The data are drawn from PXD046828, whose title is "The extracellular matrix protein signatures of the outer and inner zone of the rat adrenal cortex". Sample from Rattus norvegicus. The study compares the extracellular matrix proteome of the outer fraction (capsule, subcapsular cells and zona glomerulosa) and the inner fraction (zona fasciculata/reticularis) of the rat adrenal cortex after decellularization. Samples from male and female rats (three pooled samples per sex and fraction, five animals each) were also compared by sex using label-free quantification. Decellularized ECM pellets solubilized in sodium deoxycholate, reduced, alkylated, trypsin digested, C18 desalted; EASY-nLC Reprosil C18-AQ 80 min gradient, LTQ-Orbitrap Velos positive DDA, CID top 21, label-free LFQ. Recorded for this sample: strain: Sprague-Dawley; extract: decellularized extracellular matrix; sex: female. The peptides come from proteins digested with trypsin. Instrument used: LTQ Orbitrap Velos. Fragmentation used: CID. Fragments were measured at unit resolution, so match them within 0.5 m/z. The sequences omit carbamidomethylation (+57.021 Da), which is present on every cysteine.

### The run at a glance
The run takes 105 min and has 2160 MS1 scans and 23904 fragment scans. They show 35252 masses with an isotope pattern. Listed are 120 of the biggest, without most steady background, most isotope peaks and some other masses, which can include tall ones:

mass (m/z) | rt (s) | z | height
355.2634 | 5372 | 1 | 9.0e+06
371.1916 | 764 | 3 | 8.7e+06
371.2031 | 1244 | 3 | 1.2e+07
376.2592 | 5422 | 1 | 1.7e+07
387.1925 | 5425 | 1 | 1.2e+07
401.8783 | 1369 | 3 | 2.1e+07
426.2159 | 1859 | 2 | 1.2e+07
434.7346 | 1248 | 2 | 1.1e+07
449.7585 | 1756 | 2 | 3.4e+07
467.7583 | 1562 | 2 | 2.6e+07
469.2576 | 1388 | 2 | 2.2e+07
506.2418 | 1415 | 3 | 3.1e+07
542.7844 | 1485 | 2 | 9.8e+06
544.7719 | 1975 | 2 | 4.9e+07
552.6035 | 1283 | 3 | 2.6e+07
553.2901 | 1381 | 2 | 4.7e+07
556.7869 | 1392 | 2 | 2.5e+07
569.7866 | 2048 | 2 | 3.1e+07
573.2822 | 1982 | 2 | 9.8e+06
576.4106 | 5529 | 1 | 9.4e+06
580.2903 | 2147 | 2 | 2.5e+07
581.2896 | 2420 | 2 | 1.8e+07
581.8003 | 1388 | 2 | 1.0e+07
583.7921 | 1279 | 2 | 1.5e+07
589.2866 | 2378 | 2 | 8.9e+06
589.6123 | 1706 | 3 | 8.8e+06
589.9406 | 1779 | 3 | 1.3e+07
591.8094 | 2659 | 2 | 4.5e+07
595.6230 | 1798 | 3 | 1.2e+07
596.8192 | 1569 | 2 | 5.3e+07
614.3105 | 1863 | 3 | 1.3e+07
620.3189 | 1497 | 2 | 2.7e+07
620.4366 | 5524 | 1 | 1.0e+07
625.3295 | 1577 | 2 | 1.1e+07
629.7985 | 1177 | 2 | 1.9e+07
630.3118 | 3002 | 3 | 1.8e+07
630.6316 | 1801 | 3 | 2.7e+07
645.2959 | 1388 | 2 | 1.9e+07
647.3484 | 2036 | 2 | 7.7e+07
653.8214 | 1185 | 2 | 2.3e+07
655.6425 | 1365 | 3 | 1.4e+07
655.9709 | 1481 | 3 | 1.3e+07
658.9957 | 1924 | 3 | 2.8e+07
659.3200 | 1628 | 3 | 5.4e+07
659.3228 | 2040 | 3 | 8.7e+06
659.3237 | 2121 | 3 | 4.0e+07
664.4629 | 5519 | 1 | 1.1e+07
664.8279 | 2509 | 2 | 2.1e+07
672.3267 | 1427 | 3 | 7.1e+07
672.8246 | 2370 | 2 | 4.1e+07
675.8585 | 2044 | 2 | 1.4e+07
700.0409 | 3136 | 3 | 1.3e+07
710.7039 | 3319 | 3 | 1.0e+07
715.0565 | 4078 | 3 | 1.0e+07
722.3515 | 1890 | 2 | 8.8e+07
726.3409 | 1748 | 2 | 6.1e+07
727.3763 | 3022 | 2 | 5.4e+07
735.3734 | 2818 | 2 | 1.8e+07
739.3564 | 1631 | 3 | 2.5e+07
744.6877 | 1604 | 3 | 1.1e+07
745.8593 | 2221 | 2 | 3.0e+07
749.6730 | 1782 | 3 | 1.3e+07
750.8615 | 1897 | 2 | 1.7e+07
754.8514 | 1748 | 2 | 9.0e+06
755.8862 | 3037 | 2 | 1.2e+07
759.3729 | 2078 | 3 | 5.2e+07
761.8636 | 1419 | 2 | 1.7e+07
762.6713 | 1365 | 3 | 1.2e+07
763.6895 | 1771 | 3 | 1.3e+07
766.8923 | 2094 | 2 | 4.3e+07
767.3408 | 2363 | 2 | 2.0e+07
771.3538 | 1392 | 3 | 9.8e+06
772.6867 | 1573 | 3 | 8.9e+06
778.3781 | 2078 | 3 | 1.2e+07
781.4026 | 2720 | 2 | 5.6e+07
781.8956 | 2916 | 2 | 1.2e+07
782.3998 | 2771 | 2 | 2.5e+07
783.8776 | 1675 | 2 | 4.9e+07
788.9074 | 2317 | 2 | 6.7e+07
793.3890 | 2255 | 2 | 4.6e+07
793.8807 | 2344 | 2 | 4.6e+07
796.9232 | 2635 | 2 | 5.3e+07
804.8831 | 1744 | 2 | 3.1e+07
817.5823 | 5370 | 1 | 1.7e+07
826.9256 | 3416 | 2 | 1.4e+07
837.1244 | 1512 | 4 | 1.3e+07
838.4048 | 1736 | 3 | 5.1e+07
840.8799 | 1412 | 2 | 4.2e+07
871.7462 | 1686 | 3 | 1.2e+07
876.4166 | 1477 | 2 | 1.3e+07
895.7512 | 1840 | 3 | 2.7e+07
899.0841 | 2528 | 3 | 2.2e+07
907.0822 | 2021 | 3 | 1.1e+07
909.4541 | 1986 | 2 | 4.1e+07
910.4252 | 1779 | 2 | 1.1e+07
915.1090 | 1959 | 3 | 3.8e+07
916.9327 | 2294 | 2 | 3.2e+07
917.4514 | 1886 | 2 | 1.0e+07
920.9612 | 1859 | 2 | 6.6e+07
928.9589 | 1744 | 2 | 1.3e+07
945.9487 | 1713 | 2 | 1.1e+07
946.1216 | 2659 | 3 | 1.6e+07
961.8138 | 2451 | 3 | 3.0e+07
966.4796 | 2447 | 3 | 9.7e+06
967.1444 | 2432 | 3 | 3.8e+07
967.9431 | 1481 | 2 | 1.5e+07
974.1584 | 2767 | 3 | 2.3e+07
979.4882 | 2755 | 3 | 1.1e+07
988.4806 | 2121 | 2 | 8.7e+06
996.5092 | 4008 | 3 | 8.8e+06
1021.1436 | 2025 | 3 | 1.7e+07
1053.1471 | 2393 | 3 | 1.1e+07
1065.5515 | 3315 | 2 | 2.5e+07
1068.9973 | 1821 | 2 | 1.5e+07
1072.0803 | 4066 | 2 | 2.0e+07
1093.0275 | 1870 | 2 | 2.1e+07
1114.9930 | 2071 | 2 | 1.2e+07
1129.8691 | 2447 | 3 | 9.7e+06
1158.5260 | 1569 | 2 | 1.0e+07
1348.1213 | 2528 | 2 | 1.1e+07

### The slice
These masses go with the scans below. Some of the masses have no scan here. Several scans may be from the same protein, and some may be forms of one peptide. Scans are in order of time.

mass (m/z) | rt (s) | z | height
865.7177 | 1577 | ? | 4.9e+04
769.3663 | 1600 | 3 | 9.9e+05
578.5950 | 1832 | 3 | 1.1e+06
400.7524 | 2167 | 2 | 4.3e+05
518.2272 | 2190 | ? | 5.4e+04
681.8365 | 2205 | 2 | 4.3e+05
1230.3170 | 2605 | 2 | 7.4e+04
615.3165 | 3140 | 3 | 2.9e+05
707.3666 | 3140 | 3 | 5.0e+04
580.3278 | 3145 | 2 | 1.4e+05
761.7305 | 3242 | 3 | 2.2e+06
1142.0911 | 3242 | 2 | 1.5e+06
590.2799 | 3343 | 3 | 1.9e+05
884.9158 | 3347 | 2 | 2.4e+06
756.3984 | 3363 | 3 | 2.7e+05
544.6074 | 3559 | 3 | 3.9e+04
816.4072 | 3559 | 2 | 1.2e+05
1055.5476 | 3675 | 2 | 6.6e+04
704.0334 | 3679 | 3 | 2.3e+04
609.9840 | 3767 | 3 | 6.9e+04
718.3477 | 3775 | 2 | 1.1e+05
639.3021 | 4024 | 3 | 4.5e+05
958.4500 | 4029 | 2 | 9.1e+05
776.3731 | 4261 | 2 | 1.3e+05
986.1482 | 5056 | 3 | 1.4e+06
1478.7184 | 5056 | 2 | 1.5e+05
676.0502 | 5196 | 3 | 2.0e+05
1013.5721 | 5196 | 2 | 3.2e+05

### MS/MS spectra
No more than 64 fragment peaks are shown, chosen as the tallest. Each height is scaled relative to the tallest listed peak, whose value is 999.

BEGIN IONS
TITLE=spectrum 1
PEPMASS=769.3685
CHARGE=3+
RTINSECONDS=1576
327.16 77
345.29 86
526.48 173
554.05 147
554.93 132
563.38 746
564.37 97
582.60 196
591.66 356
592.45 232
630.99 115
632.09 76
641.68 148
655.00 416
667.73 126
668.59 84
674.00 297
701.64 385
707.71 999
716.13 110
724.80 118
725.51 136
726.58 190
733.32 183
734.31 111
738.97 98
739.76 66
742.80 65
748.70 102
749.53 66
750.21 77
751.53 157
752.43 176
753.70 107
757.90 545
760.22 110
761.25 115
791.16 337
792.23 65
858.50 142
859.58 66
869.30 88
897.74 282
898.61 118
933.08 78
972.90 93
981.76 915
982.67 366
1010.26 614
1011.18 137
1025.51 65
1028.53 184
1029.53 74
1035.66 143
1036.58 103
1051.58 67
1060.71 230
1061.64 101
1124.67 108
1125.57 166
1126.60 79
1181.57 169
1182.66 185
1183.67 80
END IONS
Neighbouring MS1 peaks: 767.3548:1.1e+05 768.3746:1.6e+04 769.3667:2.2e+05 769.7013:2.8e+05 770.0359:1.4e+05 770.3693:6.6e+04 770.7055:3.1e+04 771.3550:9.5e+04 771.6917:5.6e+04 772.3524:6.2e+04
Hits: unknown

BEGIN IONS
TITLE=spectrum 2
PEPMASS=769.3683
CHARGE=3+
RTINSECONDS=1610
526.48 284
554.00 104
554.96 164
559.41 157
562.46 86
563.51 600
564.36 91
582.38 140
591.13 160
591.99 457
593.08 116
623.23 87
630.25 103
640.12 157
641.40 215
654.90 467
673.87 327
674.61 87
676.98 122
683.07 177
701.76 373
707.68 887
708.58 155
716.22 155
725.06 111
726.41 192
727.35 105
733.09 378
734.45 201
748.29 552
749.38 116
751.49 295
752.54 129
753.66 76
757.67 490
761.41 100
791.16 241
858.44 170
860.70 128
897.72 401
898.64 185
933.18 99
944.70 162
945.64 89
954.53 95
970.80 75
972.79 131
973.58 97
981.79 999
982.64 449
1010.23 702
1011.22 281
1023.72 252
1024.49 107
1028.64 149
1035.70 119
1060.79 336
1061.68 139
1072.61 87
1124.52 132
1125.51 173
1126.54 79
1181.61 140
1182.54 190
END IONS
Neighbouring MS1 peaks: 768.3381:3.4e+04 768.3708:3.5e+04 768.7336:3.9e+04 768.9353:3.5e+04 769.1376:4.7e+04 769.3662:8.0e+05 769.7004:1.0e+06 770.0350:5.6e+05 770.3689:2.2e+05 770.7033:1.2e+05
Hits:
1. GETGDIGPMGLPGRDGIPGSPGDPG - 0.90
Source protein: Collagen alpha-3(VI) chain (Col6a3, A0A8I6AHL9)
Fragment ions: 981.79 [y21 2+ or b21 2+]; 1010.23 [y22 2+ or b22 2+]; 563.51 [b12 2+]; 591.99 [b13 2+]; 1060.79 [y23 2+]; 1182.54 [b13]; 1125.51 [b12]; 858.44 [b9]; 640.12 [y14 2+]; 1028.64 [b11]; 1181.61 [y13]; 1124.52 [y12]; 725.06 [y16 2+]; 630.25 [b7]; 933.18 [b20 2+]; 1126.54 [b12 13C]

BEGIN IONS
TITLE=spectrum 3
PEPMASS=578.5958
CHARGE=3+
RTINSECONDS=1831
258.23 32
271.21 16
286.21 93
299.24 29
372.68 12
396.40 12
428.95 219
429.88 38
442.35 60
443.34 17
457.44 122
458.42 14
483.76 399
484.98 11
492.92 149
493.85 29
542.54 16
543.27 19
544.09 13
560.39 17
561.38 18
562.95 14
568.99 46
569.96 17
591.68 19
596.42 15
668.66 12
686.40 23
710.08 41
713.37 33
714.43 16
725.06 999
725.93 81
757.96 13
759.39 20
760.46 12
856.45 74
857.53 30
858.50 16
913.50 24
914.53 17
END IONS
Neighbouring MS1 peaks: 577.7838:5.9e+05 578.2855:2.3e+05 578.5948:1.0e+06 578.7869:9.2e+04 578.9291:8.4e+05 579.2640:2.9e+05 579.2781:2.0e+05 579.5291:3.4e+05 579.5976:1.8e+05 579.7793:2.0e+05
Hits:
1. DGIP[Oxidation]GSP[Oxidation]GDP[Oxidation]GKDGGFGR - 0.30
Source protein: Collagen alpha-3(VI) chain (Col6a3, A0A8I6AHL9), if the peptide is right
Fragment ions: 725.06 [y15 2+]; 483.76 [y15 3+]; 286.21 [b3]; 713.37 [b8]; 258.23 [a3]; 714.43 [b8 13C]

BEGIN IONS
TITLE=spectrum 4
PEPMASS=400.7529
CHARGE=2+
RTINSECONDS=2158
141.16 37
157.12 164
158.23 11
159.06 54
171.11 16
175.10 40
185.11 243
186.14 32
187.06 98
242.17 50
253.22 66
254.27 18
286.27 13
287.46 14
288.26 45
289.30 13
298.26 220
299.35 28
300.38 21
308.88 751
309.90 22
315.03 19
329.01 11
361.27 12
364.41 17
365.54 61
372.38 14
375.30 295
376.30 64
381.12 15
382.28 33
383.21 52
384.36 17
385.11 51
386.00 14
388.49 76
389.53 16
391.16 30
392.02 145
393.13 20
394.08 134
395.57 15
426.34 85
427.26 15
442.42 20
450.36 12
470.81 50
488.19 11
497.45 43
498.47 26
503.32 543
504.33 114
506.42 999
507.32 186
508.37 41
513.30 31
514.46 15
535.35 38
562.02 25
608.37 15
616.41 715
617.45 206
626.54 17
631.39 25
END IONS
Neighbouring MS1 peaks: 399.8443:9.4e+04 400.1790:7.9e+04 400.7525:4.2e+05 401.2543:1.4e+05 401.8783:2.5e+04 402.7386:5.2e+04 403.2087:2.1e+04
Hits:
1. ALIQSIR - 0.95
Source protein: Collagen alpha-3(VI) chain (Col6a3, A0A8I6AHL9) (or a close relative)
Fragment ions: 308.88 [y5 2+]; 616.41 [y5]; 503.32 [y4]; 375.30 [y3]; 185.11 [b2]; 298.26 [b3]; 617.45 [y5 13C]; 157.12 [y1-H2O or a2]; 392.02 [p-H2O 2+]; 504.33 [y4 13C]; 426.34 [b4]; 376.30 [y3 13C]; 288.26 [y2]; 175.10 [y1]; 513.30 [b5]; 427.26 [b4 13C]

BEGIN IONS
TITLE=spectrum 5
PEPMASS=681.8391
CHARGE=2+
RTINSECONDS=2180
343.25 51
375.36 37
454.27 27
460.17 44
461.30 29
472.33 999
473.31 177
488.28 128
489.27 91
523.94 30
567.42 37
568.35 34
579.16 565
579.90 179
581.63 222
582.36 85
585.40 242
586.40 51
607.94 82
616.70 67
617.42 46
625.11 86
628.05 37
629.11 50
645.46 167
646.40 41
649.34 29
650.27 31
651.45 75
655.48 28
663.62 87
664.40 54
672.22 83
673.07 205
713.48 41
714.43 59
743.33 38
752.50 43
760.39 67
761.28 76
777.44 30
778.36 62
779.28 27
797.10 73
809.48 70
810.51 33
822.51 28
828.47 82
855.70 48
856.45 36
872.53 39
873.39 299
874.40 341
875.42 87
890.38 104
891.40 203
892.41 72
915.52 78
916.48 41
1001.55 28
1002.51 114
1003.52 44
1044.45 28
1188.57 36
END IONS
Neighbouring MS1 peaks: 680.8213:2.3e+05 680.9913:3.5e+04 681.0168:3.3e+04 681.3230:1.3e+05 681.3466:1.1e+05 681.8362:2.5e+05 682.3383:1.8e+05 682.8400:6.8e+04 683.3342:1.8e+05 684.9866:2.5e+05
Hits:
1. ISCSSNQ[Deamidated]LPTVR - 0.50
2. ISCSSN[Deamidated]QLPTVR - 0.45
The site of the modification is ambiguous.
Source protein: Collagen alpha-3(VI) chain (Col6a3, A0A8I6AHL9)
Fragment ions, taking the likeliest candidate: 472.33 [y4]; 874.40 [b8-NH3]; 873.39 [b8-H2O]; 585.40 [y5]; 673.07 [p-H2O 2+]; 891.40 [b8]; 473.31 [y4 13C]; 1002.51 [y9]; 875.42 [b8-NH3 13C]; 828.47 [y7]; 915.52 [y8]; 761.28 [b7-NH3]; 892.41 [b8 13C]; 760.39 [b7-H2O]; 778.36 [b7]; 714.43 [y6]; 343.25 [b3-H2O]; 586.40 [y5 13C]; 1003.52 [y9 13C]; 916.48 [y8 13C]; 375.36 [y3]; 567.42 [y5-H2O]; 1188.57 [b11]; 649.34 [b6]; 779.28 [b7 13C]; 454.27 [y4-H2O]

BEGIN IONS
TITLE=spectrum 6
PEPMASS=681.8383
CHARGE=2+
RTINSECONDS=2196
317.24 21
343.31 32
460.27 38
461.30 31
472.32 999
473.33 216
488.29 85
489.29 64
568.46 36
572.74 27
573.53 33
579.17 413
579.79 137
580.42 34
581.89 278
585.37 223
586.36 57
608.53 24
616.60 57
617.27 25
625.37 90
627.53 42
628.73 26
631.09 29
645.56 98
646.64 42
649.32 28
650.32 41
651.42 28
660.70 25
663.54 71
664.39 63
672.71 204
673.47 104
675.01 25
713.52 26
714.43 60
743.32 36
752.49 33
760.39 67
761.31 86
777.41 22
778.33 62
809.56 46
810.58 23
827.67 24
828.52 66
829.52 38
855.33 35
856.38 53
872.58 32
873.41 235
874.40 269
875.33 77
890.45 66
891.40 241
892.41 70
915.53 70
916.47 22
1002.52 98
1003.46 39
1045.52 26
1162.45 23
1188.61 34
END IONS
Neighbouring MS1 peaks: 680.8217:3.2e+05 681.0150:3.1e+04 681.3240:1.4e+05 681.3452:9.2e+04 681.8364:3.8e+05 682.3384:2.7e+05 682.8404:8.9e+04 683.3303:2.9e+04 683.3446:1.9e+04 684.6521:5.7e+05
Hits:
1. ISCSSNQ[Deamidated]LPTVR - 0.85
2. ISCSSN[Deamidated]QLPTVR - 0.10
The site of the modification is ambiguous.
Source protein: Collagen alpha-3(VI) chain (Col6a3, A0A8I6AHL9)
Fragment ions, taking the likeliest candidate: 472.32 [y4]; 581.89 [y10 2+]; 874.40 [b8-NH3]; 891.40 [b8]; 873.41 [b8-H2O]; 585.37 [y5]; 473.33 [y4 13C]; 672.71 [p-H2O 2+]; 1002.52 [y9]; 625.37 [y11 2+]; 761.31 [b7-NH3]; 875.33 [b8-NH3 13C]; 892.41 [b8 13C]; 915.53 [y8]; 760.39 [b7-H2O]; 828.52 [y7]; 778.33 [b7]; 714.43 [y6]; 586.36 [y5 13C]; 1003.46 [y9 13C]; 829.52 [y7 13C]; 568.46 [y5-NH3]; 1188.61 [b11]; 343.31 [b3-H2O]; 649.32 [b6]; 916.47 [y8 13C]

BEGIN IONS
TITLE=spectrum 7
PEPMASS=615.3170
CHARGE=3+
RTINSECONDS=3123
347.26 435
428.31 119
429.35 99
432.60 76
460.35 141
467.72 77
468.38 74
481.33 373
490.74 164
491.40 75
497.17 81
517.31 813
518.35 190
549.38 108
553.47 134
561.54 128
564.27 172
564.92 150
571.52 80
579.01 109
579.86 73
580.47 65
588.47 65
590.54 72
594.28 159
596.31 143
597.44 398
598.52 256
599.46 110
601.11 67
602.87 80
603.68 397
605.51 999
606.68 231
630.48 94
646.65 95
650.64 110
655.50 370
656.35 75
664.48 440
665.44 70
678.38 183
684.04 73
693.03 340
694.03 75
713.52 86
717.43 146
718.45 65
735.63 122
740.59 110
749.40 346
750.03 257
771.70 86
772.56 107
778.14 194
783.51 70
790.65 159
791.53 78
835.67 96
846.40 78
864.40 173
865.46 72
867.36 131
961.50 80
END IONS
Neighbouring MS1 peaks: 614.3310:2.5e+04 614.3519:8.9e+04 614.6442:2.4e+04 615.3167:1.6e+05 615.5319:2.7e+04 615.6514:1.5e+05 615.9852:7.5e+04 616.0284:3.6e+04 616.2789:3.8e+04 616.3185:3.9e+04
Hits: unidentified

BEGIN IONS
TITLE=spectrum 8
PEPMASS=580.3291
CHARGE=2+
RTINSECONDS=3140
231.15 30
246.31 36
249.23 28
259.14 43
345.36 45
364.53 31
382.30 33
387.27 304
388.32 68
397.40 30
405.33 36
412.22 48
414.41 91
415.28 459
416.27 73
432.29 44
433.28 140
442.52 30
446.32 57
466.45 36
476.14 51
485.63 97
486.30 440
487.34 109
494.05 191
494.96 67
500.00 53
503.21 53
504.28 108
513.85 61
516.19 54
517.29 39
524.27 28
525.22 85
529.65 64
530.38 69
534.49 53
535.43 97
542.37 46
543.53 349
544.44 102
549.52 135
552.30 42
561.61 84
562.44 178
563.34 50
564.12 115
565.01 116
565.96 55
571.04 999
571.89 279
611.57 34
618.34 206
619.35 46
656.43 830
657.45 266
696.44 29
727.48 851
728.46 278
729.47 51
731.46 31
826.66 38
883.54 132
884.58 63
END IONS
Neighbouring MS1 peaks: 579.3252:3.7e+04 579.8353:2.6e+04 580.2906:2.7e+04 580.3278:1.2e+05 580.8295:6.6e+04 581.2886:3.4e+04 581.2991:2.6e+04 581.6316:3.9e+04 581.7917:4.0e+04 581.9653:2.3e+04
Hits:
1. Q[Deamidated]FGVAPLTVAR - 0.98
Source protein: Collagen alpha-3(VI) chain (Col6a3, A0A8I6AHL9)
Fragment ions: 571.04 [p-H2O 2+]; 727.48 [y7]; 656.43 [y6]; 415.28 [b4-H2O]; 486.30 [b5-H2O]; 728.46 [y7 13C]; 657.45 [y6 13C]; 433.28 [b4]; 883.54 [y9]; 487.34 [b5-H2O 13C]; 504.28 [b5]; 884.58 [y9 13C]; 446.32 [y4]; 542.37 [y5-NH3]; 345.36 [y3]; 259.14 [b2-H2O]; 246.31 [y2]; 696.44 [b7-H2O]; 249.23 [a2]

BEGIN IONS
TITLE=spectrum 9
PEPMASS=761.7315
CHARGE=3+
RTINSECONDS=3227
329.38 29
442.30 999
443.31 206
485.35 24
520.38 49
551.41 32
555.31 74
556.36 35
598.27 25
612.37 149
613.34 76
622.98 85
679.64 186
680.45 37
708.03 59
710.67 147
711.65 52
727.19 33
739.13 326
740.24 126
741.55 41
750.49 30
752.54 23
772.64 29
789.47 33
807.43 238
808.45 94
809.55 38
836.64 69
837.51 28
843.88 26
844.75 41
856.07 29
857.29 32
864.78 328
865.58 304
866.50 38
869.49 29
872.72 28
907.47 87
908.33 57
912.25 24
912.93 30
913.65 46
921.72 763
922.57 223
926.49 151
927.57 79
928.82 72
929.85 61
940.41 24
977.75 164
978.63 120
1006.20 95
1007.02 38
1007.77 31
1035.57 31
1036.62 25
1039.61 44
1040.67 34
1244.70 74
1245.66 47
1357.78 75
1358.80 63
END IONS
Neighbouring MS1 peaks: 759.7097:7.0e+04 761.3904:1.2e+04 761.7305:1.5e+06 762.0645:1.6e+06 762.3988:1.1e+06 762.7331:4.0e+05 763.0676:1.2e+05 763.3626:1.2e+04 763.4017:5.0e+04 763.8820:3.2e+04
Hits:
1. GSQGPP[Oxidation]GPIGPP[Oxidation]GLIGEQGIP[Oxidation]GPR - 0.70
Source protein: Collagen alpha-3(VI) chain (Col6a3, A0A8I6AHL9), if the peptide is right
Fragment ions: 442.30 [y4]; 921.72 [b20 2+]; 864.78 [b19 2+]; 739.13 [y15 2+]; 807.43 [b9]; 443.31 [y4 13C]; 679.64 [b15 2+]; 977.75 [y20 2+]; 926.49 [y9]; 612.37 [y6]; 710.67 [y14 2+]; 1006.20 [y21 2+]; 808.45 [b9 13C]; 622.98 [b14 2+]; 927.57 [y9 13C]; 613.34 [y6 13C]; 1357.78 [b15]; 555.31 [y5]; 1244.70 [b14]; 1358.80 [b15 13C]; 708.03 [b16 2+]; 520.38 [y10 2+]; 1245.66 [b14 13C]; 1039.61 [y10]; 556.36 [y5 13C]; 1040.67 [y10 13C]; 789.47 [b9-H2O]; 869.49 [y8]; 872.72 [y18 2+]

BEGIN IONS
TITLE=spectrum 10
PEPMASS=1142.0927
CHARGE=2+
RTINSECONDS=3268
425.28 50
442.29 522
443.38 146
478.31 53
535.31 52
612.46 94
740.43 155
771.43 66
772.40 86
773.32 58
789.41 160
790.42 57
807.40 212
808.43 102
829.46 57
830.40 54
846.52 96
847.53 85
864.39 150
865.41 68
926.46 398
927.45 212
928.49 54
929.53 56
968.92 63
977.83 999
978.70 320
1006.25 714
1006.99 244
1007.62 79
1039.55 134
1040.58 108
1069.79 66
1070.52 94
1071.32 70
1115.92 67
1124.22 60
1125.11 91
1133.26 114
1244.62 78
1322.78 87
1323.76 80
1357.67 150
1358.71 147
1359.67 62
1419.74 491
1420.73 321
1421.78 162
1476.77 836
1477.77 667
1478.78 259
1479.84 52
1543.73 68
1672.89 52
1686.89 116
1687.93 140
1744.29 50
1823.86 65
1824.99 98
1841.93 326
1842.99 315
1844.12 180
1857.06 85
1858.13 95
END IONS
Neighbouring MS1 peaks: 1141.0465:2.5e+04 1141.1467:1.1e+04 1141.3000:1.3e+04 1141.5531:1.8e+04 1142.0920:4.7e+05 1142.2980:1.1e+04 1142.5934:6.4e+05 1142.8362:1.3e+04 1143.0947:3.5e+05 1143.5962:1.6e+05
Hits:
1. GSQGPP[Oxidation]GPIGPP[Oxidation]GLIGEQGIP[Oxidation]GPR - 0.70
Source protein: Collagen alpha-3(VI) chain (Col6a3, A0A8I6AHL9), if the peptide is right
Fragment ions: 977.83 [y20 2+]; 1476.77 [y15]; 1006.25 [y21 2+]; 1477.77 [y15 13C]; 442.29 [y4]; 1419.74 [y14]; 926.46 [y9]; 1841.93 [b20]; 1420.73 [y14 13C]; 1842.99 [b20 13C]; 927.45 [y9 13C]; 807.40 [b9]; 789.41 [b9-H2O]; 740.43 [y7]; 1357.67 [b15]; 864.39 [b10]; 1358.71 [b15 13C]; 443.38 [y4 13C]; 1687.93 [y17 13C]; 1039.55 [y10]; 1686.89 [y17]; 1133.26 [p-H2O 2+]; 1040.58 [y10 13C]; 808.43 [b9 13C]; 1824.99 [b20-NH3]; 846.52 [b10-H2O]; 1858.13 [y19 13C]; 612.46 [y6]; 1070.52 [y22 2+]; 1322.78 [y13]; 1857.06 [y19]; 1323.76 [y13 13C]; 1244.62 [b14]; 865.41 [b10 13C]; 1543.73 [b17]; 1823.86 [b20-H2O]; 425.28 [y4-NH3]

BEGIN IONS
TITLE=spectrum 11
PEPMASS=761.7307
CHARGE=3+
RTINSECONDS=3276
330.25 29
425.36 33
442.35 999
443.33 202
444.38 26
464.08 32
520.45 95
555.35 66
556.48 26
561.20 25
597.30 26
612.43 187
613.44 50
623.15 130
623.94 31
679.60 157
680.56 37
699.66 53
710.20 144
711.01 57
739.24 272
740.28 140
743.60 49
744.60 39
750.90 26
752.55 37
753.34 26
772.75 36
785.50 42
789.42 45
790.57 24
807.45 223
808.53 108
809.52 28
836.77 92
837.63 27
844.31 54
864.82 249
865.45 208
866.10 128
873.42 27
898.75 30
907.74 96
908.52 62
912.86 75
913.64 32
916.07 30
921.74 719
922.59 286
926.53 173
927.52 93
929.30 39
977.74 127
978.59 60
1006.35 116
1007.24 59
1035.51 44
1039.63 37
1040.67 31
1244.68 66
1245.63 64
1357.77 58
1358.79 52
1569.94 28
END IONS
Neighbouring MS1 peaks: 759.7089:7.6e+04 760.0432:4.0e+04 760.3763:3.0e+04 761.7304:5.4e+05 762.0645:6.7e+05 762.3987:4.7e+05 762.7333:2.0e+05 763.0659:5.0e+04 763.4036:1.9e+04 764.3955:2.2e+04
Hits:
1. GSQGPP[Oxidation]GPIGPP[Oxidation]GLIGEQGIP[Oxidation]GPR - 0.65
Source protein: Collagen alpha-3(VI) chain (Col6a3, A0A8I6AHL9), if the peptide is right
Fragment ions: 442.35 [y4]; 921.74 [b20 2+]; 739.24 [y15 2+]; 864.82 [b19 2+]; 807.45 [b9]; 443.33 [y4 13C]; 612.43 [y6]; 926.53 [y9]; 679.60 [b15 2+]; 710.20 [y14 2+]; 623.15 [b14 2+]; 977.74 [y20 2+]; 1006.35 [y21 2+]; 808.53 [b9 13C]; 520.45 [y10 2+]; 927.52 [y9 13C]; 836.77 [b18 2+]; 555.35 [y5]; 1244.68 [b14]; 1245.63 [b14 13C]; 1357.77 [b15]; 1358.79 [b15 13C]; 613.44 [y6 13C]; 789.42 [b9-H2O]; 929.30 [y19 2+]; 1039.63 [y10]; 425.36 [y4-NH3]; 1040.67 [y10 13C]; 330.25 [b4]; 597.30 [b7]; 556.48 [y5 13C]; 790.57 [b9-H2O 13C]

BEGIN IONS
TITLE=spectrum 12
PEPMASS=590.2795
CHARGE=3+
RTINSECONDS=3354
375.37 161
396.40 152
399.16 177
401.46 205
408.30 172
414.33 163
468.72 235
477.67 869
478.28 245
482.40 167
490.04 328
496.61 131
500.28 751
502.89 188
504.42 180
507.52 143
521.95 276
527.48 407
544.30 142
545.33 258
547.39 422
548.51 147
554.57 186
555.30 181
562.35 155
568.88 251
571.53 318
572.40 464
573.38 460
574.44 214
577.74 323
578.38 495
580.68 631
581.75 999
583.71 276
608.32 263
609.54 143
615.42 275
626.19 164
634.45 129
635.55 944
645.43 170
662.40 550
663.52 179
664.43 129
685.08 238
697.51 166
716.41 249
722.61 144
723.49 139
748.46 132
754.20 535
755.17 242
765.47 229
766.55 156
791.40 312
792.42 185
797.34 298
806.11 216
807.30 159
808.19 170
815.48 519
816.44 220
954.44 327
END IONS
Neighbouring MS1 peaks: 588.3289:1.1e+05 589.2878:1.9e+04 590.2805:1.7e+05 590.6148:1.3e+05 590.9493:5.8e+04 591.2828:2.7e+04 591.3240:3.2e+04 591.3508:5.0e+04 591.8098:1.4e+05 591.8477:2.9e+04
Hits:
1. ASEIVDTVYEDGDSIR - 0.99
Source protein: Collagen alpha-3(VI) chain (Col6a3, A0A8I6AHL9)
Fragment ions: 635.55 [y11 2+]; 477.67 [y8 2+]; 500.28 [b5]; 662.40 [y6]; 815.48 [b8]; 547.39 [y5]; 527.48 [y9 2+]; 490.04 [b9 2+]; 954.44 [y8]; 577.74 [y10 2+]; 791.40 [y7]; 615.42 [b6]; 716.41 [b7]; 685.08 [y12 2+]; 816.44 [b8 13C]; 806.11 [y14 2+]; 554.57 [b10 2+]; 792.42 [y7 13C]; 663.52 [y6 13C]; 408.30 [b8 2+]; 375.37 [y3]; 396.40 [y7 2+]; 548.51 [y5 13C]

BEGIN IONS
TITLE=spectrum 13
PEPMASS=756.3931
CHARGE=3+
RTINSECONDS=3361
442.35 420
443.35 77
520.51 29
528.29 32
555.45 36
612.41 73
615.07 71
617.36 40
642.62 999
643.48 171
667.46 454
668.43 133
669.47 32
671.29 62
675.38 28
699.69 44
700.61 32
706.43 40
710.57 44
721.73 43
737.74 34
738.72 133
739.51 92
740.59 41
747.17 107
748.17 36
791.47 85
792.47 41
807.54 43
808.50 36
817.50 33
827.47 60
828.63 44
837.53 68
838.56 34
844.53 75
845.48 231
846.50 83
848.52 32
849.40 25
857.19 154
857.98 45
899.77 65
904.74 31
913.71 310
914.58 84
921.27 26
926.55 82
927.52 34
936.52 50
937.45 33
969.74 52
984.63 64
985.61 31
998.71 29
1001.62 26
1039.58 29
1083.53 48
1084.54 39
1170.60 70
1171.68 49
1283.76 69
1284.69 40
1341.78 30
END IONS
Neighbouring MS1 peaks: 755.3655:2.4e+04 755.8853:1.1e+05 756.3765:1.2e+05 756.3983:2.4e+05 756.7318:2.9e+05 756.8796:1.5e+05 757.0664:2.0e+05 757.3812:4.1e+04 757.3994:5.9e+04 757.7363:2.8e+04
Hits:
1. GSQGPPGPIGPP[Oxidation]GLIGEQGIP[Oxidation]GPR - 0.35
Source protein: Collagen alpha-3(VI) chain (Col6a3, A0A8I6AHL9), if the peptide is right
Fragment ions: 442.35 [y4]; 913.71 [b20 2+]; 857.19 [b19 2+]; 738.72 [y15 2+]; 791.47 [b9]; 926.55 [y9]; 443.35 [y4 13C]; 612.41 [y6]; 969.74 [y20 2+]; 710.57 [y14 2+]; 792.47 [b9 13C]; 555.45 [y5]; 848.52 [b10]; 1341.78 [b15]; 1039.58 [y10]; 921.27 [y19 2+]

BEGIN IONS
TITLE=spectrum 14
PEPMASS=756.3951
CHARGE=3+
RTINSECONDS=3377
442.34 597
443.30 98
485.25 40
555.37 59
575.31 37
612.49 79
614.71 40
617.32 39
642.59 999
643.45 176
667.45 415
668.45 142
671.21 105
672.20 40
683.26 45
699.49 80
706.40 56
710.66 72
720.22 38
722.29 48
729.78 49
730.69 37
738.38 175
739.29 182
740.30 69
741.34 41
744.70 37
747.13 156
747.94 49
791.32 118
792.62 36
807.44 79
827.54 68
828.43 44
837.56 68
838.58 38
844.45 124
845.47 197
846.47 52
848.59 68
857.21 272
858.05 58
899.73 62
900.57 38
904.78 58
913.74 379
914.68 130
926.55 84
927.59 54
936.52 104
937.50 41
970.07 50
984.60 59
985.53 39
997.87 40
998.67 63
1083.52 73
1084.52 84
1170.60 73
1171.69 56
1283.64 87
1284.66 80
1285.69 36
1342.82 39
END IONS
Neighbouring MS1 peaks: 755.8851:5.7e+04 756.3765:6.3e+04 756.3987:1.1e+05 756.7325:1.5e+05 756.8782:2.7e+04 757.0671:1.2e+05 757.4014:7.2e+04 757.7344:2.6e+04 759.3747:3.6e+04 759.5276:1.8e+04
Hits:
1. GSQGPPGPIGPP[Oxidation]GLIGEQGIP[Oxidation]GPR - 0.35
Source protein: Collagen alpha-3(VI) chain (Col6a3, A0A8I6AHL9), if the peptide is right
Fragment ions: 442.34 [y4]; 913.74 [b20 2+]; 857.21 [b19 2+]; 739.29 [y15 2+]; 844.45 [y17 2+]; 791.32 [b9]; 671.21 [b15 2+]; 443.30 [y4 13C]; 926.55 [y9]; 612.49 [y6]; 710.66 [y14 2+]; 848.59 [b10]; 555.37 [y5]

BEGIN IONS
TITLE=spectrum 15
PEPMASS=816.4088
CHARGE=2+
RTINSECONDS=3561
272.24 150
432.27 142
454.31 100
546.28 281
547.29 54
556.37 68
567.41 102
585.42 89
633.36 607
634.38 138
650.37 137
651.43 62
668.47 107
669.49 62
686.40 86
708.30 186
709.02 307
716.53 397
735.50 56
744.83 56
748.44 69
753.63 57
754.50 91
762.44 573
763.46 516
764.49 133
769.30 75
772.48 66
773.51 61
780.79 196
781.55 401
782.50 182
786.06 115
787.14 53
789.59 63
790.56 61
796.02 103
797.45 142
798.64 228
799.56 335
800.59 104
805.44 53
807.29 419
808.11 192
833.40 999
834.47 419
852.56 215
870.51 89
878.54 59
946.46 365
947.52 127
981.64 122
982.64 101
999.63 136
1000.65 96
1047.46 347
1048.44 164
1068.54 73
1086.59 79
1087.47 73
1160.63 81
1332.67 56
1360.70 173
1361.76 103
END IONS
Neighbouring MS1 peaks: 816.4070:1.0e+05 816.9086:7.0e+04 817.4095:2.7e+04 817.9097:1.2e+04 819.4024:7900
Hits:
1. SIVGDLTIAESNCPR - 0.99
Source protein: Collagen alpha-3(VI) chain (Col6a3, A0A8I6AHL9)
Fragment ions: 833.40 [y7]; 633.36 [y5]; 762.44 [y6]; 834.47 [y7 13C]; 807.29 [p-H2O 2+]; 781.55 [b8-H2O]; 716.53 [y13 2+]; 946.46 [y8]; 1047.46 [y9]; 799.56 [b8]; 546.28 [y4]; 852.56 [b9-H2O]; 782.50 [b8-H2O 13C]; 1360.70 [b13]; 1048.44 [y9 13C]; 272.24 [y2 or a3]; 432.27 [y3]; 634.38 [y5 13C]; 999.63 [b10]; 947.52 [y8 13C]; 981.64 [b10-H2O]; 668.47 [b7-H2O]; 800.59 [b8 13C]; 1361.76 [b13 13C]; 567.41 [b6-H2O]; 454.31 [b5-H2O]; 1000.65 [b10 13C]; 585.42 [b6]; 870.51 [b9]; 686.40 [b7]; 1160.63 [y10]; 1086.59 [b11]; 1068.54 [b11-H2O]; 669.49 [b7-H2O 13C]; 547.29 [y4 13C]

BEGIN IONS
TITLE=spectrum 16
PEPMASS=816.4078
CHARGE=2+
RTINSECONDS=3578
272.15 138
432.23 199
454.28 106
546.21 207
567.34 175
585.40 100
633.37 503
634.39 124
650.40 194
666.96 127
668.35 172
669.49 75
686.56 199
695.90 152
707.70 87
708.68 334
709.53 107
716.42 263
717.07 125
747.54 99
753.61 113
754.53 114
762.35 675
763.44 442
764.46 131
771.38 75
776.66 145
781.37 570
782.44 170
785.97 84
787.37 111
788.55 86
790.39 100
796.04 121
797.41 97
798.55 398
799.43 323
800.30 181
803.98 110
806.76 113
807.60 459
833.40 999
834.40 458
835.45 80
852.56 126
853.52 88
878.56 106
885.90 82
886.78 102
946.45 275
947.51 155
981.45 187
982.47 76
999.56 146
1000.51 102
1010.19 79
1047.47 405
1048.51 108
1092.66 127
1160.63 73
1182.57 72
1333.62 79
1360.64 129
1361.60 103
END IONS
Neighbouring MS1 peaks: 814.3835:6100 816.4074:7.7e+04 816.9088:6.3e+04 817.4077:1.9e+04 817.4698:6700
The same precursor as scan 15 and at about the same time. Shared peaks include that scan's y4, y5, y6, y7, y8, y9, y10 and y13 2+.
Hits:
1. SIVGDLTIAESNCPR - 0.99
Source protein: Collagen alpha-3(VI) chain (Col6a3, A0A8I6AHL9)
Fragment ions: 833.40 [y7]; 762.35 [y6]; 633.37 [y5]; 807.60 [p-H2O 2+]; 834.40 [y7 13C]; 1047.47 [y9]; 946.45 [y8]; 716.42 [y13 2+]; 546.21 [y4]; 432.23 [y3]; 981.45 [b10-H2O]; 567.34 [b6-H2O]; 668.35 [b7-H2O]; 947.51 [y8 13C]; 999.56 [b10]; 272.15 [y2]; 1360.64 [b13]; 666.96 [y12 2+]; 852.56 [b9-H2O]; 634.39 [y5 13C]; 1048.51 [y9 13C]; 454.28 [b5-H2O]; 1361.60 [b13 13C]; 1000.51 [b10 13C]; 585.40 [b6]; 853.52 [b9-H2O 13C]; 982.47 [b10-H2O 13C]; 771.38 [a8]; 669.49 [b7-H2O 13C]; 1160.63 [y10]; 1182.57 [b12-H2O]

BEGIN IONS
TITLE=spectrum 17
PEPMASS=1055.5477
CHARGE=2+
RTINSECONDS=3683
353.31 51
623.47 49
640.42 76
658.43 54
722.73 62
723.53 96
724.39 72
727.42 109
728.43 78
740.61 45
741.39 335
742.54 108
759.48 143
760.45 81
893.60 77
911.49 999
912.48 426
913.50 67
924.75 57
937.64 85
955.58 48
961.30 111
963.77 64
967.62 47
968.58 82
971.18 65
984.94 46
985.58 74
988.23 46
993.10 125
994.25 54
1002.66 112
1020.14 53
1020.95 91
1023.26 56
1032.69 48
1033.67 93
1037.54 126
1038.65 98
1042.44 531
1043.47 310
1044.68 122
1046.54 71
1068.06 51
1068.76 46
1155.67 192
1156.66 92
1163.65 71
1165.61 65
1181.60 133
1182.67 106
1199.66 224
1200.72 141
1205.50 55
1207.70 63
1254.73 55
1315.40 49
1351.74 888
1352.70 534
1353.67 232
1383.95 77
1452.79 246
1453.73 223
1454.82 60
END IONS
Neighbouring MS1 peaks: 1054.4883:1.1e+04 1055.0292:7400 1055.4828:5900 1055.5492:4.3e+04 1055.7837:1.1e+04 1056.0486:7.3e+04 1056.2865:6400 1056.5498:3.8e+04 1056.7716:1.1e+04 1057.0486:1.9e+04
Hits:
1. EQLSSLTPVLMPSPSAGPGNK - 0.90
Source protein: Collagen alpha-3(VI) chain (Col6a3, A0A8I6AHL9)
Fragment ions: 911.49 [y10]; 1351.74 [y14]; 1352.70 [y14 13C]; 1042.44 [y11]; 912.48 [y10 13C]; 741.39 [b7-H2O]; 1043.47 [y11 13C]; 1452.79 [y15]; 1199.66 [b11]; 1453.73 [y15 13C]; 1155.67 [y12]; 759.48 [b7]; 1200.72 [b11 13C]; 1181.60 [b11-H2O]; 727.42 [y8]; 742.54 [b7-H2O 13C]; 1156.66 [y12 13C]; 937.64 [b9-H2O]; 760.45 [b7 13C]; 893.60 [y10-H2O]; 640.42 [b6-H2O]; 1046.54 [p-H2O 2+]; 1254.73 [y13]; 658.43 [b6]; 353.31 [b3-H2O]; 955.58 [b9]; 1068.76 [b10]

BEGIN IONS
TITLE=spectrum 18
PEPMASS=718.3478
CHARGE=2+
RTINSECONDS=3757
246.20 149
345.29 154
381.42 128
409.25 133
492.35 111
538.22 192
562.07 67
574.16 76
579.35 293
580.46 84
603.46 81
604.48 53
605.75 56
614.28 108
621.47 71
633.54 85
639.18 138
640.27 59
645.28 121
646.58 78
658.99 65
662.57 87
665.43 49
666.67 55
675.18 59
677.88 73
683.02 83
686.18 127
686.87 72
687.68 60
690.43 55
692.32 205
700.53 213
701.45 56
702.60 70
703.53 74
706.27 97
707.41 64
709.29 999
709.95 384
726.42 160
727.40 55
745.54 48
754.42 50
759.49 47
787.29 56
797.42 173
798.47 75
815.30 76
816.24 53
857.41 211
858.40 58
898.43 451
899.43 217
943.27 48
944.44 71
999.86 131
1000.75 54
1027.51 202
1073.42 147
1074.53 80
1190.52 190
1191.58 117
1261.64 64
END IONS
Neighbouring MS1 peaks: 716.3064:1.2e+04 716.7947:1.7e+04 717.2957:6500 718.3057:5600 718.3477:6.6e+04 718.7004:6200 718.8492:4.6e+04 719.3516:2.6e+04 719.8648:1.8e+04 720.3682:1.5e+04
Hits:
1. [Gln->pyro-Glu]-QPSLETAM[Oxidation]SFVAR - 0.99
Source protein: Collagen alpha-3(VI) chain (Col6a3, A0A8I6AHL9)
Fragment ions: 709.29 [p-H2O 2+]; 898.43 [y8]; 579.35 [y5]; 899.43 [y8 13C]; 857.41 [b8]; 692.32 [b7-H2O]; 1027.51 [y9]; 538.22 [b5]; 1190.52 [b11]; 797.42 [y7]; 726.42 [y6]; 345.29 [y3]; 246.20 [y2]; 1073.42 [b10-H2O]; 639.18 [b6]; 409.25 [b4]; 1191.58 [b11 13C]; 492.35 [y4]; 614.28 [y11 2+]; 580.46 [y5 13C]; 798.47 [y7 13C]; 944.44 [b9]; 1261.64 [b12]; 640.27 [b6 13C]; 858.40 [b8 13C]; 727.40 [y6 13C]

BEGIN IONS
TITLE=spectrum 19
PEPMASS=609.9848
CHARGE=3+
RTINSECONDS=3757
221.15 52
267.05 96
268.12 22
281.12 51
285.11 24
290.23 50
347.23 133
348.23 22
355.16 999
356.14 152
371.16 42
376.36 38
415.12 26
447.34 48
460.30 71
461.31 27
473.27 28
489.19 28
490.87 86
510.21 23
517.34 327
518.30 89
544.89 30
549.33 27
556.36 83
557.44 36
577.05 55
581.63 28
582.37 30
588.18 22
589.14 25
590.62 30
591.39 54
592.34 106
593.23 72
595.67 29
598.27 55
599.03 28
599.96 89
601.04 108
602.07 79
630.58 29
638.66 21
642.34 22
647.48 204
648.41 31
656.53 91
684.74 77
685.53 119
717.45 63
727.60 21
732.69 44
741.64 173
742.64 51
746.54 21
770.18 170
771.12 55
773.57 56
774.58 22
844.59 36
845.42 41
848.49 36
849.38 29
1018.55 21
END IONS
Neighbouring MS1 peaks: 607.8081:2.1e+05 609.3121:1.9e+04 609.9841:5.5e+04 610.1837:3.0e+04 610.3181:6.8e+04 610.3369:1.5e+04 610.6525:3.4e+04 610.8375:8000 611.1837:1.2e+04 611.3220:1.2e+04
Hits:
1. HAQVISSSGIMSLGIGDR - 0.99
Source protein: Collagen alpha-3(VI) chain (Col6a3, A0A8I6AHL9)
Fragment ions: 517.34 [y5]; 647.48 [b13-H2O 2+]; 741.64 [b15 2+]; 770.18 [b16 2+]; 347.23 [y3]; 656.53 [b13 2+]; 599.96 [b12 2+]; 518.30 [y5 13C]; 490.87 [b10 2+]; 556.36 [b11 2+]; 460.30 [y4]; 717.45 [y7]; 290.23 [y2]; 848.49 [y8]; 549.33 [b5]; 461.31 [y4 13C]; 746.54 [y15 2+]; 1018.55 [y10]

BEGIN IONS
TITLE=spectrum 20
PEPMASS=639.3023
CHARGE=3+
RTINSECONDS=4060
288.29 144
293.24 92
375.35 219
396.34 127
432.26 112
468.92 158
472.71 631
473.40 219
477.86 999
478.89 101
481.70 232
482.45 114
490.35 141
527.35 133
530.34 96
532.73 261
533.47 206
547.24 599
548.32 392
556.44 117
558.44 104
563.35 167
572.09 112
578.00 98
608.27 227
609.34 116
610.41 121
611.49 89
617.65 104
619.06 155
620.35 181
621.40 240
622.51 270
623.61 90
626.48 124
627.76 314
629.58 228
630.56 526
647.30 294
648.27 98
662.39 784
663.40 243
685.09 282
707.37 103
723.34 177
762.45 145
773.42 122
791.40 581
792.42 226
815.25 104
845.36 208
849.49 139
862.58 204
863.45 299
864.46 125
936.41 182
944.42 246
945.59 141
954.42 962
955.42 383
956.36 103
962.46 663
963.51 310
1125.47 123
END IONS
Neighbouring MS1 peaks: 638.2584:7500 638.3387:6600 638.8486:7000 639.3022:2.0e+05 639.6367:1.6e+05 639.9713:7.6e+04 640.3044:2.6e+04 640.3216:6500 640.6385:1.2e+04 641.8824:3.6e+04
Against scan 12, the neutral mass is about 147.07 Da heavier. The peaks in common include that scan's y5, y6, y7, y7 2+, y8, y8 2+, y9 2+ and y10 2+. Moved by the same mass, divided by the ion's charge: scan 12's b5 to 647.30 (b6 here), b7 to 863.45 (b8 here), b8 to 962.46 (b9 here), b8 2+ to 481.70 (b9 2+ here), b9 2+ to 563.35 (b10 2+ here).
Hits:
1. FASEIVDTVYEDGDSIR - 0.99
Source protein: Collagen alpha-3(VI) chain (Col6a3, A0A8I6AHL9)
Fragment ions: 477.86 [y8 2+]; 954.42 [y8]; 662.39 [y6]; 962.46 [b9]; 472.71 [b9-H2O 2+]; 547.24 [y5]; 791.40 [y7]; 955.42 [y8 13C]; 627.76 [b11 2+]; 963.51 [b9 13C]; 863.45 [b8]; 647.30 [b6]; 663.40 [y6 13C]; 481.70 [b9 2+]; 792.42 [y7 13C]; 375.35 [y3]; 862.58 [b16-H2O 2+]; 563.35 [b10 2+]; 762.45 [b7 or b14-H2O 2+]; 288.29 [y2]; 490.35 [y4]; 849.49 [y15 2+]; 527.35 [y9 2+]; 396.34 [y7 2+]; 864.46 [b8 13C]; 1125.47 [b10]; 432.26 [b8 2+]; 648.27 [b6 13C]; 578.00 [y10 2+]; 530.34 [b5-H2O or y5-NH3]

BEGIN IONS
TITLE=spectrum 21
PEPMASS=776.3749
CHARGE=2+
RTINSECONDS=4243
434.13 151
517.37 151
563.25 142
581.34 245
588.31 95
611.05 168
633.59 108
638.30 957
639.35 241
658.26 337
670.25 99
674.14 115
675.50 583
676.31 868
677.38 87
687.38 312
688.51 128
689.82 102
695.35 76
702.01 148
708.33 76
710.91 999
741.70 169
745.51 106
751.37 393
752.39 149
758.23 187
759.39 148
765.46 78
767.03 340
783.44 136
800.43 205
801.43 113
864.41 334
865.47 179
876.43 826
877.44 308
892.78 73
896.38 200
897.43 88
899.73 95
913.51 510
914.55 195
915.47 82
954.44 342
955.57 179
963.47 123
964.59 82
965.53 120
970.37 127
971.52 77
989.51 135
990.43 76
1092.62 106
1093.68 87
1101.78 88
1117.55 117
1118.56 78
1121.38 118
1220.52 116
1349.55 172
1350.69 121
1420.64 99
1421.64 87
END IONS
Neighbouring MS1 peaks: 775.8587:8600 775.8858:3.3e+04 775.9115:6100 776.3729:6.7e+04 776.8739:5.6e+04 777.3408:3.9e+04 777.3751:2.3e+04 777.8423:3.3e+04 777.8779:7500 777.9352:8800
Hits:
1. ACN[Deamidated]LEVILGFDGSR - 0.85
Source protein: Collagen alpha-3(VI) chain (Col6a3, A0A8I6AHL9)
Fragment ions: 638.30 [y6]; 751.37 [y7]; 954.44 [b9-NH3]; 767.03 [p-H2O 2+]; 864.41 [y8]; 581.34 [y5]; 639.35 [y6 13C]; 896.38 [b8-H2O]; 955.57 [b9-NH3 13C]; 865.47 [y8 13C]; 434.13 [y4]; 752.39 [y7 13C]; 563.25 [y5-H2O]; 783.44 [b7-H2O]; 963.47 [y9]; 1092.62 [y10]; 670.25 [b6-H2O]; 1093.68 [y10 13C]; 964.59 [y9 13C]

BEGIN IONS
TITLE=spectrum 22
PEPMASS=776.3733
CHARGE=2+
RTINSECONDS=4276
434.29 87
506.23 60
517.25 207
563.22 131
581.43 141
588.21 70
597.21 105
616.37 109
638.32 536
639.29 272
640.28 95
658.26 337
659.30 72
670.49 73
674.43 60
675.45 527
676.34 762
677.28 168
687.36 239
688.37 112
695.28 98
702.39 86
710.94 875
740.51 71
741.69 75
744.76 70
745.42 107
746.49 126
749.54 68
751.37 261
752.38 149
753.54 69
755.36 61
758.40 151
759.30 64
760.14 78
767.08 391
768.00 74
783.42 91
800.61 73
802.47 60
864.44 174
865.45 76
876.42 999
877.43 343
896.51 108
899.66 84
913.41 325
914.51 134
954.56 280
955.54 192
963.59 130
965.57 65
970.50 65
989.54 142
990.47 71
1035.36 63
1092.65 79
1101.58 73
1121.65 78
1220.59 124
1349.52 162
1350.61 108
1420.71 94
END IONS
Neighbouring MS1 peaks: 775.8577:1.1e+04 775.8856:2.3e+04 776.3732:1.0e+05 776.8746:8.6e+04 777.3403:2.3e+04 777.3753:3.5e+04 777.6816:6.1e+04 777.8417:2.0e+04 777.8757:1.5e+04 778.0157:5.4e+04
Hits:
1. ACNLEVILGFDGSR with an M+1 precursor - 0.70
2. ACN[Deamidated]LEVILGFDGSR - 0.20
A deamidated peptide is hard to tell from a heavier isotope of the unmodified one.
Source protein: Collagen alpha-3(VI) chain (Col6a3, A0A8I6AHL9)
Fragment ions, taking the likeliest candidate: 638.32 [y6]; 767.08 [p-H2O 2+]; 913.41 [b8]; 639.29 [y6 13C]; 751.37 [y7]; 687.36 [b6]; 864.44 [y8]; 752.38 [y7 13C]; 581.43 [y5]; 914.51 [b8 13C]; 563.22 [y5-H2O]; 963.59 [y9]; 688.37 [b6 13C]; 896.51 [b8-NH3]; 783.42 [b7-NH3]; 434.29 [y4]; 1092.65 [y10]; 865.45 [y8 13C]; 800.61 [b7]; 740.51 [y13 2+]; 588.21 [b5]; 970.50 [b9]

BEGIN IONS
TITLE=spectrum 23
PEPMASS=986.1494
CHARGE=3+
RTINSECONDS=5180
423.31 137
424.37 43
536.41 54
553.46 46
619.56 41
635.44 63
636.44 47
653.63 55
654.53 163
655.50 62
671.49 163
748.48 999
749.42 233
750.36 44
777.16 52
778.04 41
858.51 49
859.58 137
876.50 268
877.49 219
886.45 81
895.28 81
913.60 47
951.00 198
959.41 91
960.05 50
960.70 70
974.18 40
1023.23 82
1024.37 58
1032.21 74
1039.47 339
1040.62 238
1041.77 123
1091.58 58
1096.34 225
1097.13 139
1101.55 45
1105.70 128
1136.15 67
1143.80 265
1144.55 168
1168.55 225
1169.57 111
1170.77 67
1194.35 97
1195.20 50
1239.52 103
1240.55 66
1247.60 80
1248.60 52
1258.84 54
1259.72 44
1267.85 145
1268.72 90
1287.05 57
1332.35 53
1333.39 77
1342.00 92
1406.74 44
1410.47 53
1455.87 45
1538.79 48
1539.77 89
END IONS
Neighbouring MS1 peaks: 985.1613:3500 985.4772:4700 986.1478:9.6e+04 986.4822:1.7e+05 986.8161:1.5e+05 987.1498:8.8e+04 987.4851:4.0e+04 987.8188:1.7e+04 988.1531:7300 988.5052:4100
Hits:
1. VSVVANTPSGPVEAFDFAEYQPDLFEK - 0.99
Source protein: Collagen alpha-3(VI) chain (Col6a3, A0A8I6AHL9)
Fragment ions: 748.48 [y6]; 1039.47 [y8]; 876.50 [y7]; 1143.80 [y20 2+]; 1040.62 [y8 13C]; 749.42 [y6 13C]; 1096.34 [b21-H2O 2+]; 1168.55 [y9]; 1144.55 [b22-H2O 2+]; 671.49 [b7]; 1267.85 [b24 2+]; 859.58 [b17 2+]; 423.31 [y3]; 1169.57 [y9 13C]; 1239.52 [y10]; 1194.35 [y21 2+]; 959.41 [b19 2+]; 1023.23 [y17 2+]; 895.28 [b18 2+]; 1032.21 [b20-H2O 2+]; 1240.55 [y10 13C]; 1091.58 [b12-NH3]; 1258.84 [b24-H2O 2+]; 536.41 [y4]; 1332.35 [b25-H2O 2+]; 858.51 [y7-H2O]; 1455.87 [b15]; 424.37 [y3 13C]; 619.56 [b13 2+]

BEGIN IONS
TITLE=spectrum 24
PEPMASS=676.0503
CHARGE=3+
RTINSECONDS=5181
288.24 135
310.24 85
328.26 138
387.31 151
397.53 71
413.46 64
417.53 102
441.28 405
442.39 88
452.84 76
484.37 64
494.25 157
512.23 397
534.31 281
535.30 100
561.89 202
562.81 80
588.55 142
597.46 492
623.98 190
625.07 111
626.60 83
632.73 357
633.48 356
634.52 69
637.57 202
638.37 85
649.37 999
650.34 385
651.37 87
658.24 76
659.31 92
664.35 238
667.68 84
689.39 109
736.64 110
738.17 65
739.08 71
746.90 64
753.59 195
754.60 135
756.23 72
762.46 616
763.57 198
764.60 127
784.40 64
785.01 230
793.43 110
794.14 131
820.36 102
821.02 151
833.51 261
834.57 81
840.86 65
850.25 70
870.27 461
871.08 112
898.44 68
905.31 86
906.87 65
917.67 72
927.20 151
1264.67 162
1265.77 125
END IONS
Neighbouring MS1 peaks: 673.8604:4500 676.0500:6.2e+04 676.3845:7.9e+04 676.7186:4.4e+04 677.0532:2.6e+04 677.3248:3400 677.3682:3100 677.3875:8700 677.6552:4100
Hits:
1. LTLLGGPTPNTGAALDFVLR - 0.99
Source protein: Collagen alpha-3(VI) chain (Col6a3, A0A8I6AHL9)
Fragment ions: 649.37 [y5]; 762.46 [y6]; 597.46 [b13 2+]; 870.27 [b18 2+]; 441.28 [b4]; 650.34 [y5 13C]; 632.73 [b14 2+]; 534.31 [y4]; 833.51 [y7]; 637.57 [y12 2+]; 561.89 [b12 2+]; 763.57 [y6 13C]; 753.59 [b8]; 623.98 [b14-H2O 2+]; 1264.67 [b14]; 387.31 [y3]; 588.55 [b13-H2O 2+ or y11 2+]; 328.26 [b3]; 288.24 [y2]; 1265.77 [b14 13C]; 736.64 [y14 2+]; 793.43 [y16 2+]; 689.39 [b15 2+]; 820.36 [b17 2+]; 417.53 [y7 2+]; 535.30 [y4 13C]; 442.39 [b4 13C]; 310.24 [b3-H2O]; 834.57 [y7 13C]; 452.84 [y8 2+]; 917.67 [b19-H2O 2+]; 850.25 [y17 2+]; 784.40 [y16-H2O 2+]; 746.90 [b16 2+]

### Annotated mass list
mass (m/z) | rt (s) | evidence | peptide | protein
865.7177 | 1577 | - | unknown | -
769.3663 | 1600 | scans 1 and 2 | GETGDIGPMGLPGRDGIPGSPGDPG | Col6a3
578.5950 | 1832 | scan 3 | DGIP[Oxidation]GSP[Oxidation]GDP[Oxidation]GKDGGFGR (only a guess) | Col6a3, if the peptide is right
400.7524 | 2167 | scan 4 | ALIQSIR | Col6a3 (or a close relative)
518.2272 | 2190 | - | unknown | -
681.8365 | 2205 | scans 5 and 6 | ISCSSNQ[Deamidated]LPTVR (site uncertain) | Col6a3
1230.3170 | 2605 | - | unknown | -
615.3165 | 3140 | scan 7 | unknown | -
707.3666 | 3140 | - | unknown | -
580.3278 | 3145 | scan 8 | Q[Deamidated]FGVAPLTVAR | Col6a3
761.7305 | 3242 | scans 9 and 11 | GSQGPP[Oxidation]GPIGPP[Oxidation]GLIGEQGIP[Oxidation]GPR (uncertain) | Col6a3, if the peptide is right
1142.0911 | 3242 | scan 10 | GSQGPP[Oxidation]GPIGPP[Oxidation]GLIGEQGIP[Oxidation]GPR (uncertain) | Col6a3, if the peptide is right
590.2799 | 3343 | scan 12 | ASEIVDTVYEDGDSIR | Col6a3
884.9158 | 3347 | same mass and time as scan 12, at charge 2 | ASEIVDTVYEDGDSIR | Col6a3
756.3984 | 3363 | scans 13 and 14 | GSQGPPGPIGPP[Oxidation]GLIGEQGIP[Oxidation]GPR (only a guess) | Col6a3, if the peptide is right
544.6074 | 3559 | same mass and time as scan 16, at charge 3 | SIVGDLTIAESNCPR | Col6a3
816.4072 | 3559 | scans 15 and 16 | SIVGDLTIAESNCPR | Col6a3
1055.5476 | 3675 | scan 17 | EQLSSLTPVLMPSPSAGPGNK | Col6a3
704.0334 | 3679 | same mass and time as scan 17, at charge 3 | EQLSSLTPVLMPSPSAGPGNK | Col6a3
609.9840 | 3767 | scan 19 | HAQVISSSGIMSLGIGDR | Col6a3
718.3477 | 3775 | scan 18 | [Gln->pyro-Glu]-QPSLETAM[Oxidation]SFVAR | Col6a3
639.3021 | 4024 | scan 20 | FASEIVDTVYEDGDSIR | Col6a3
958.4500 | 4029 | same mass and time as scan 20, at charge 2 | FASEIVDTVYEDGDSIR | Col6a3
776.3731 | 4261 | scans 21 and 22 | ACN[Deamidated]LEVILGFDGSR | Col6a3
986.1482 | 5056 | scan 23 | VSVVANTPSGPVEAFDFAEYQPDLFEK | Col6a3
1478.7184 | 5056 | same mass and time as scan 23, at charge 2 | VSVVANTPSGPVEAFDFAEYQPDLFEK | Col6a3
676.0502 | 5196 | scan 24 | LTLLGGPTPNTGAALDFVLR | Col6a3
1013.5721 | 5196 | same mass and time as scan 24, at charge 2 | LTLLGGPTPNTGAALDFVLR | Col6a3

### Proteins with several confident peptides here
- Scans 2, 4, 5, 6, 8, 12, 15, 16, 17, 18, 19, 20, 21, 22, 23 and 24: 13 peptides of Collagen alpha-3(VI) chain (Col6a3, A0A8I6AHL9). These scans cover residues 1096-1115, 1209-1229, 1359-1369, 1557-1574, 1658-1674, 1831-1844, 1872-1910, 2168-2192, 2375-2381, 2424-2438 and 2481-2493 of its 3316 residues. 1 of the peptides could also come from a close relative. Scans 3, 9, 10, 11, 13 and 14 may belong here too.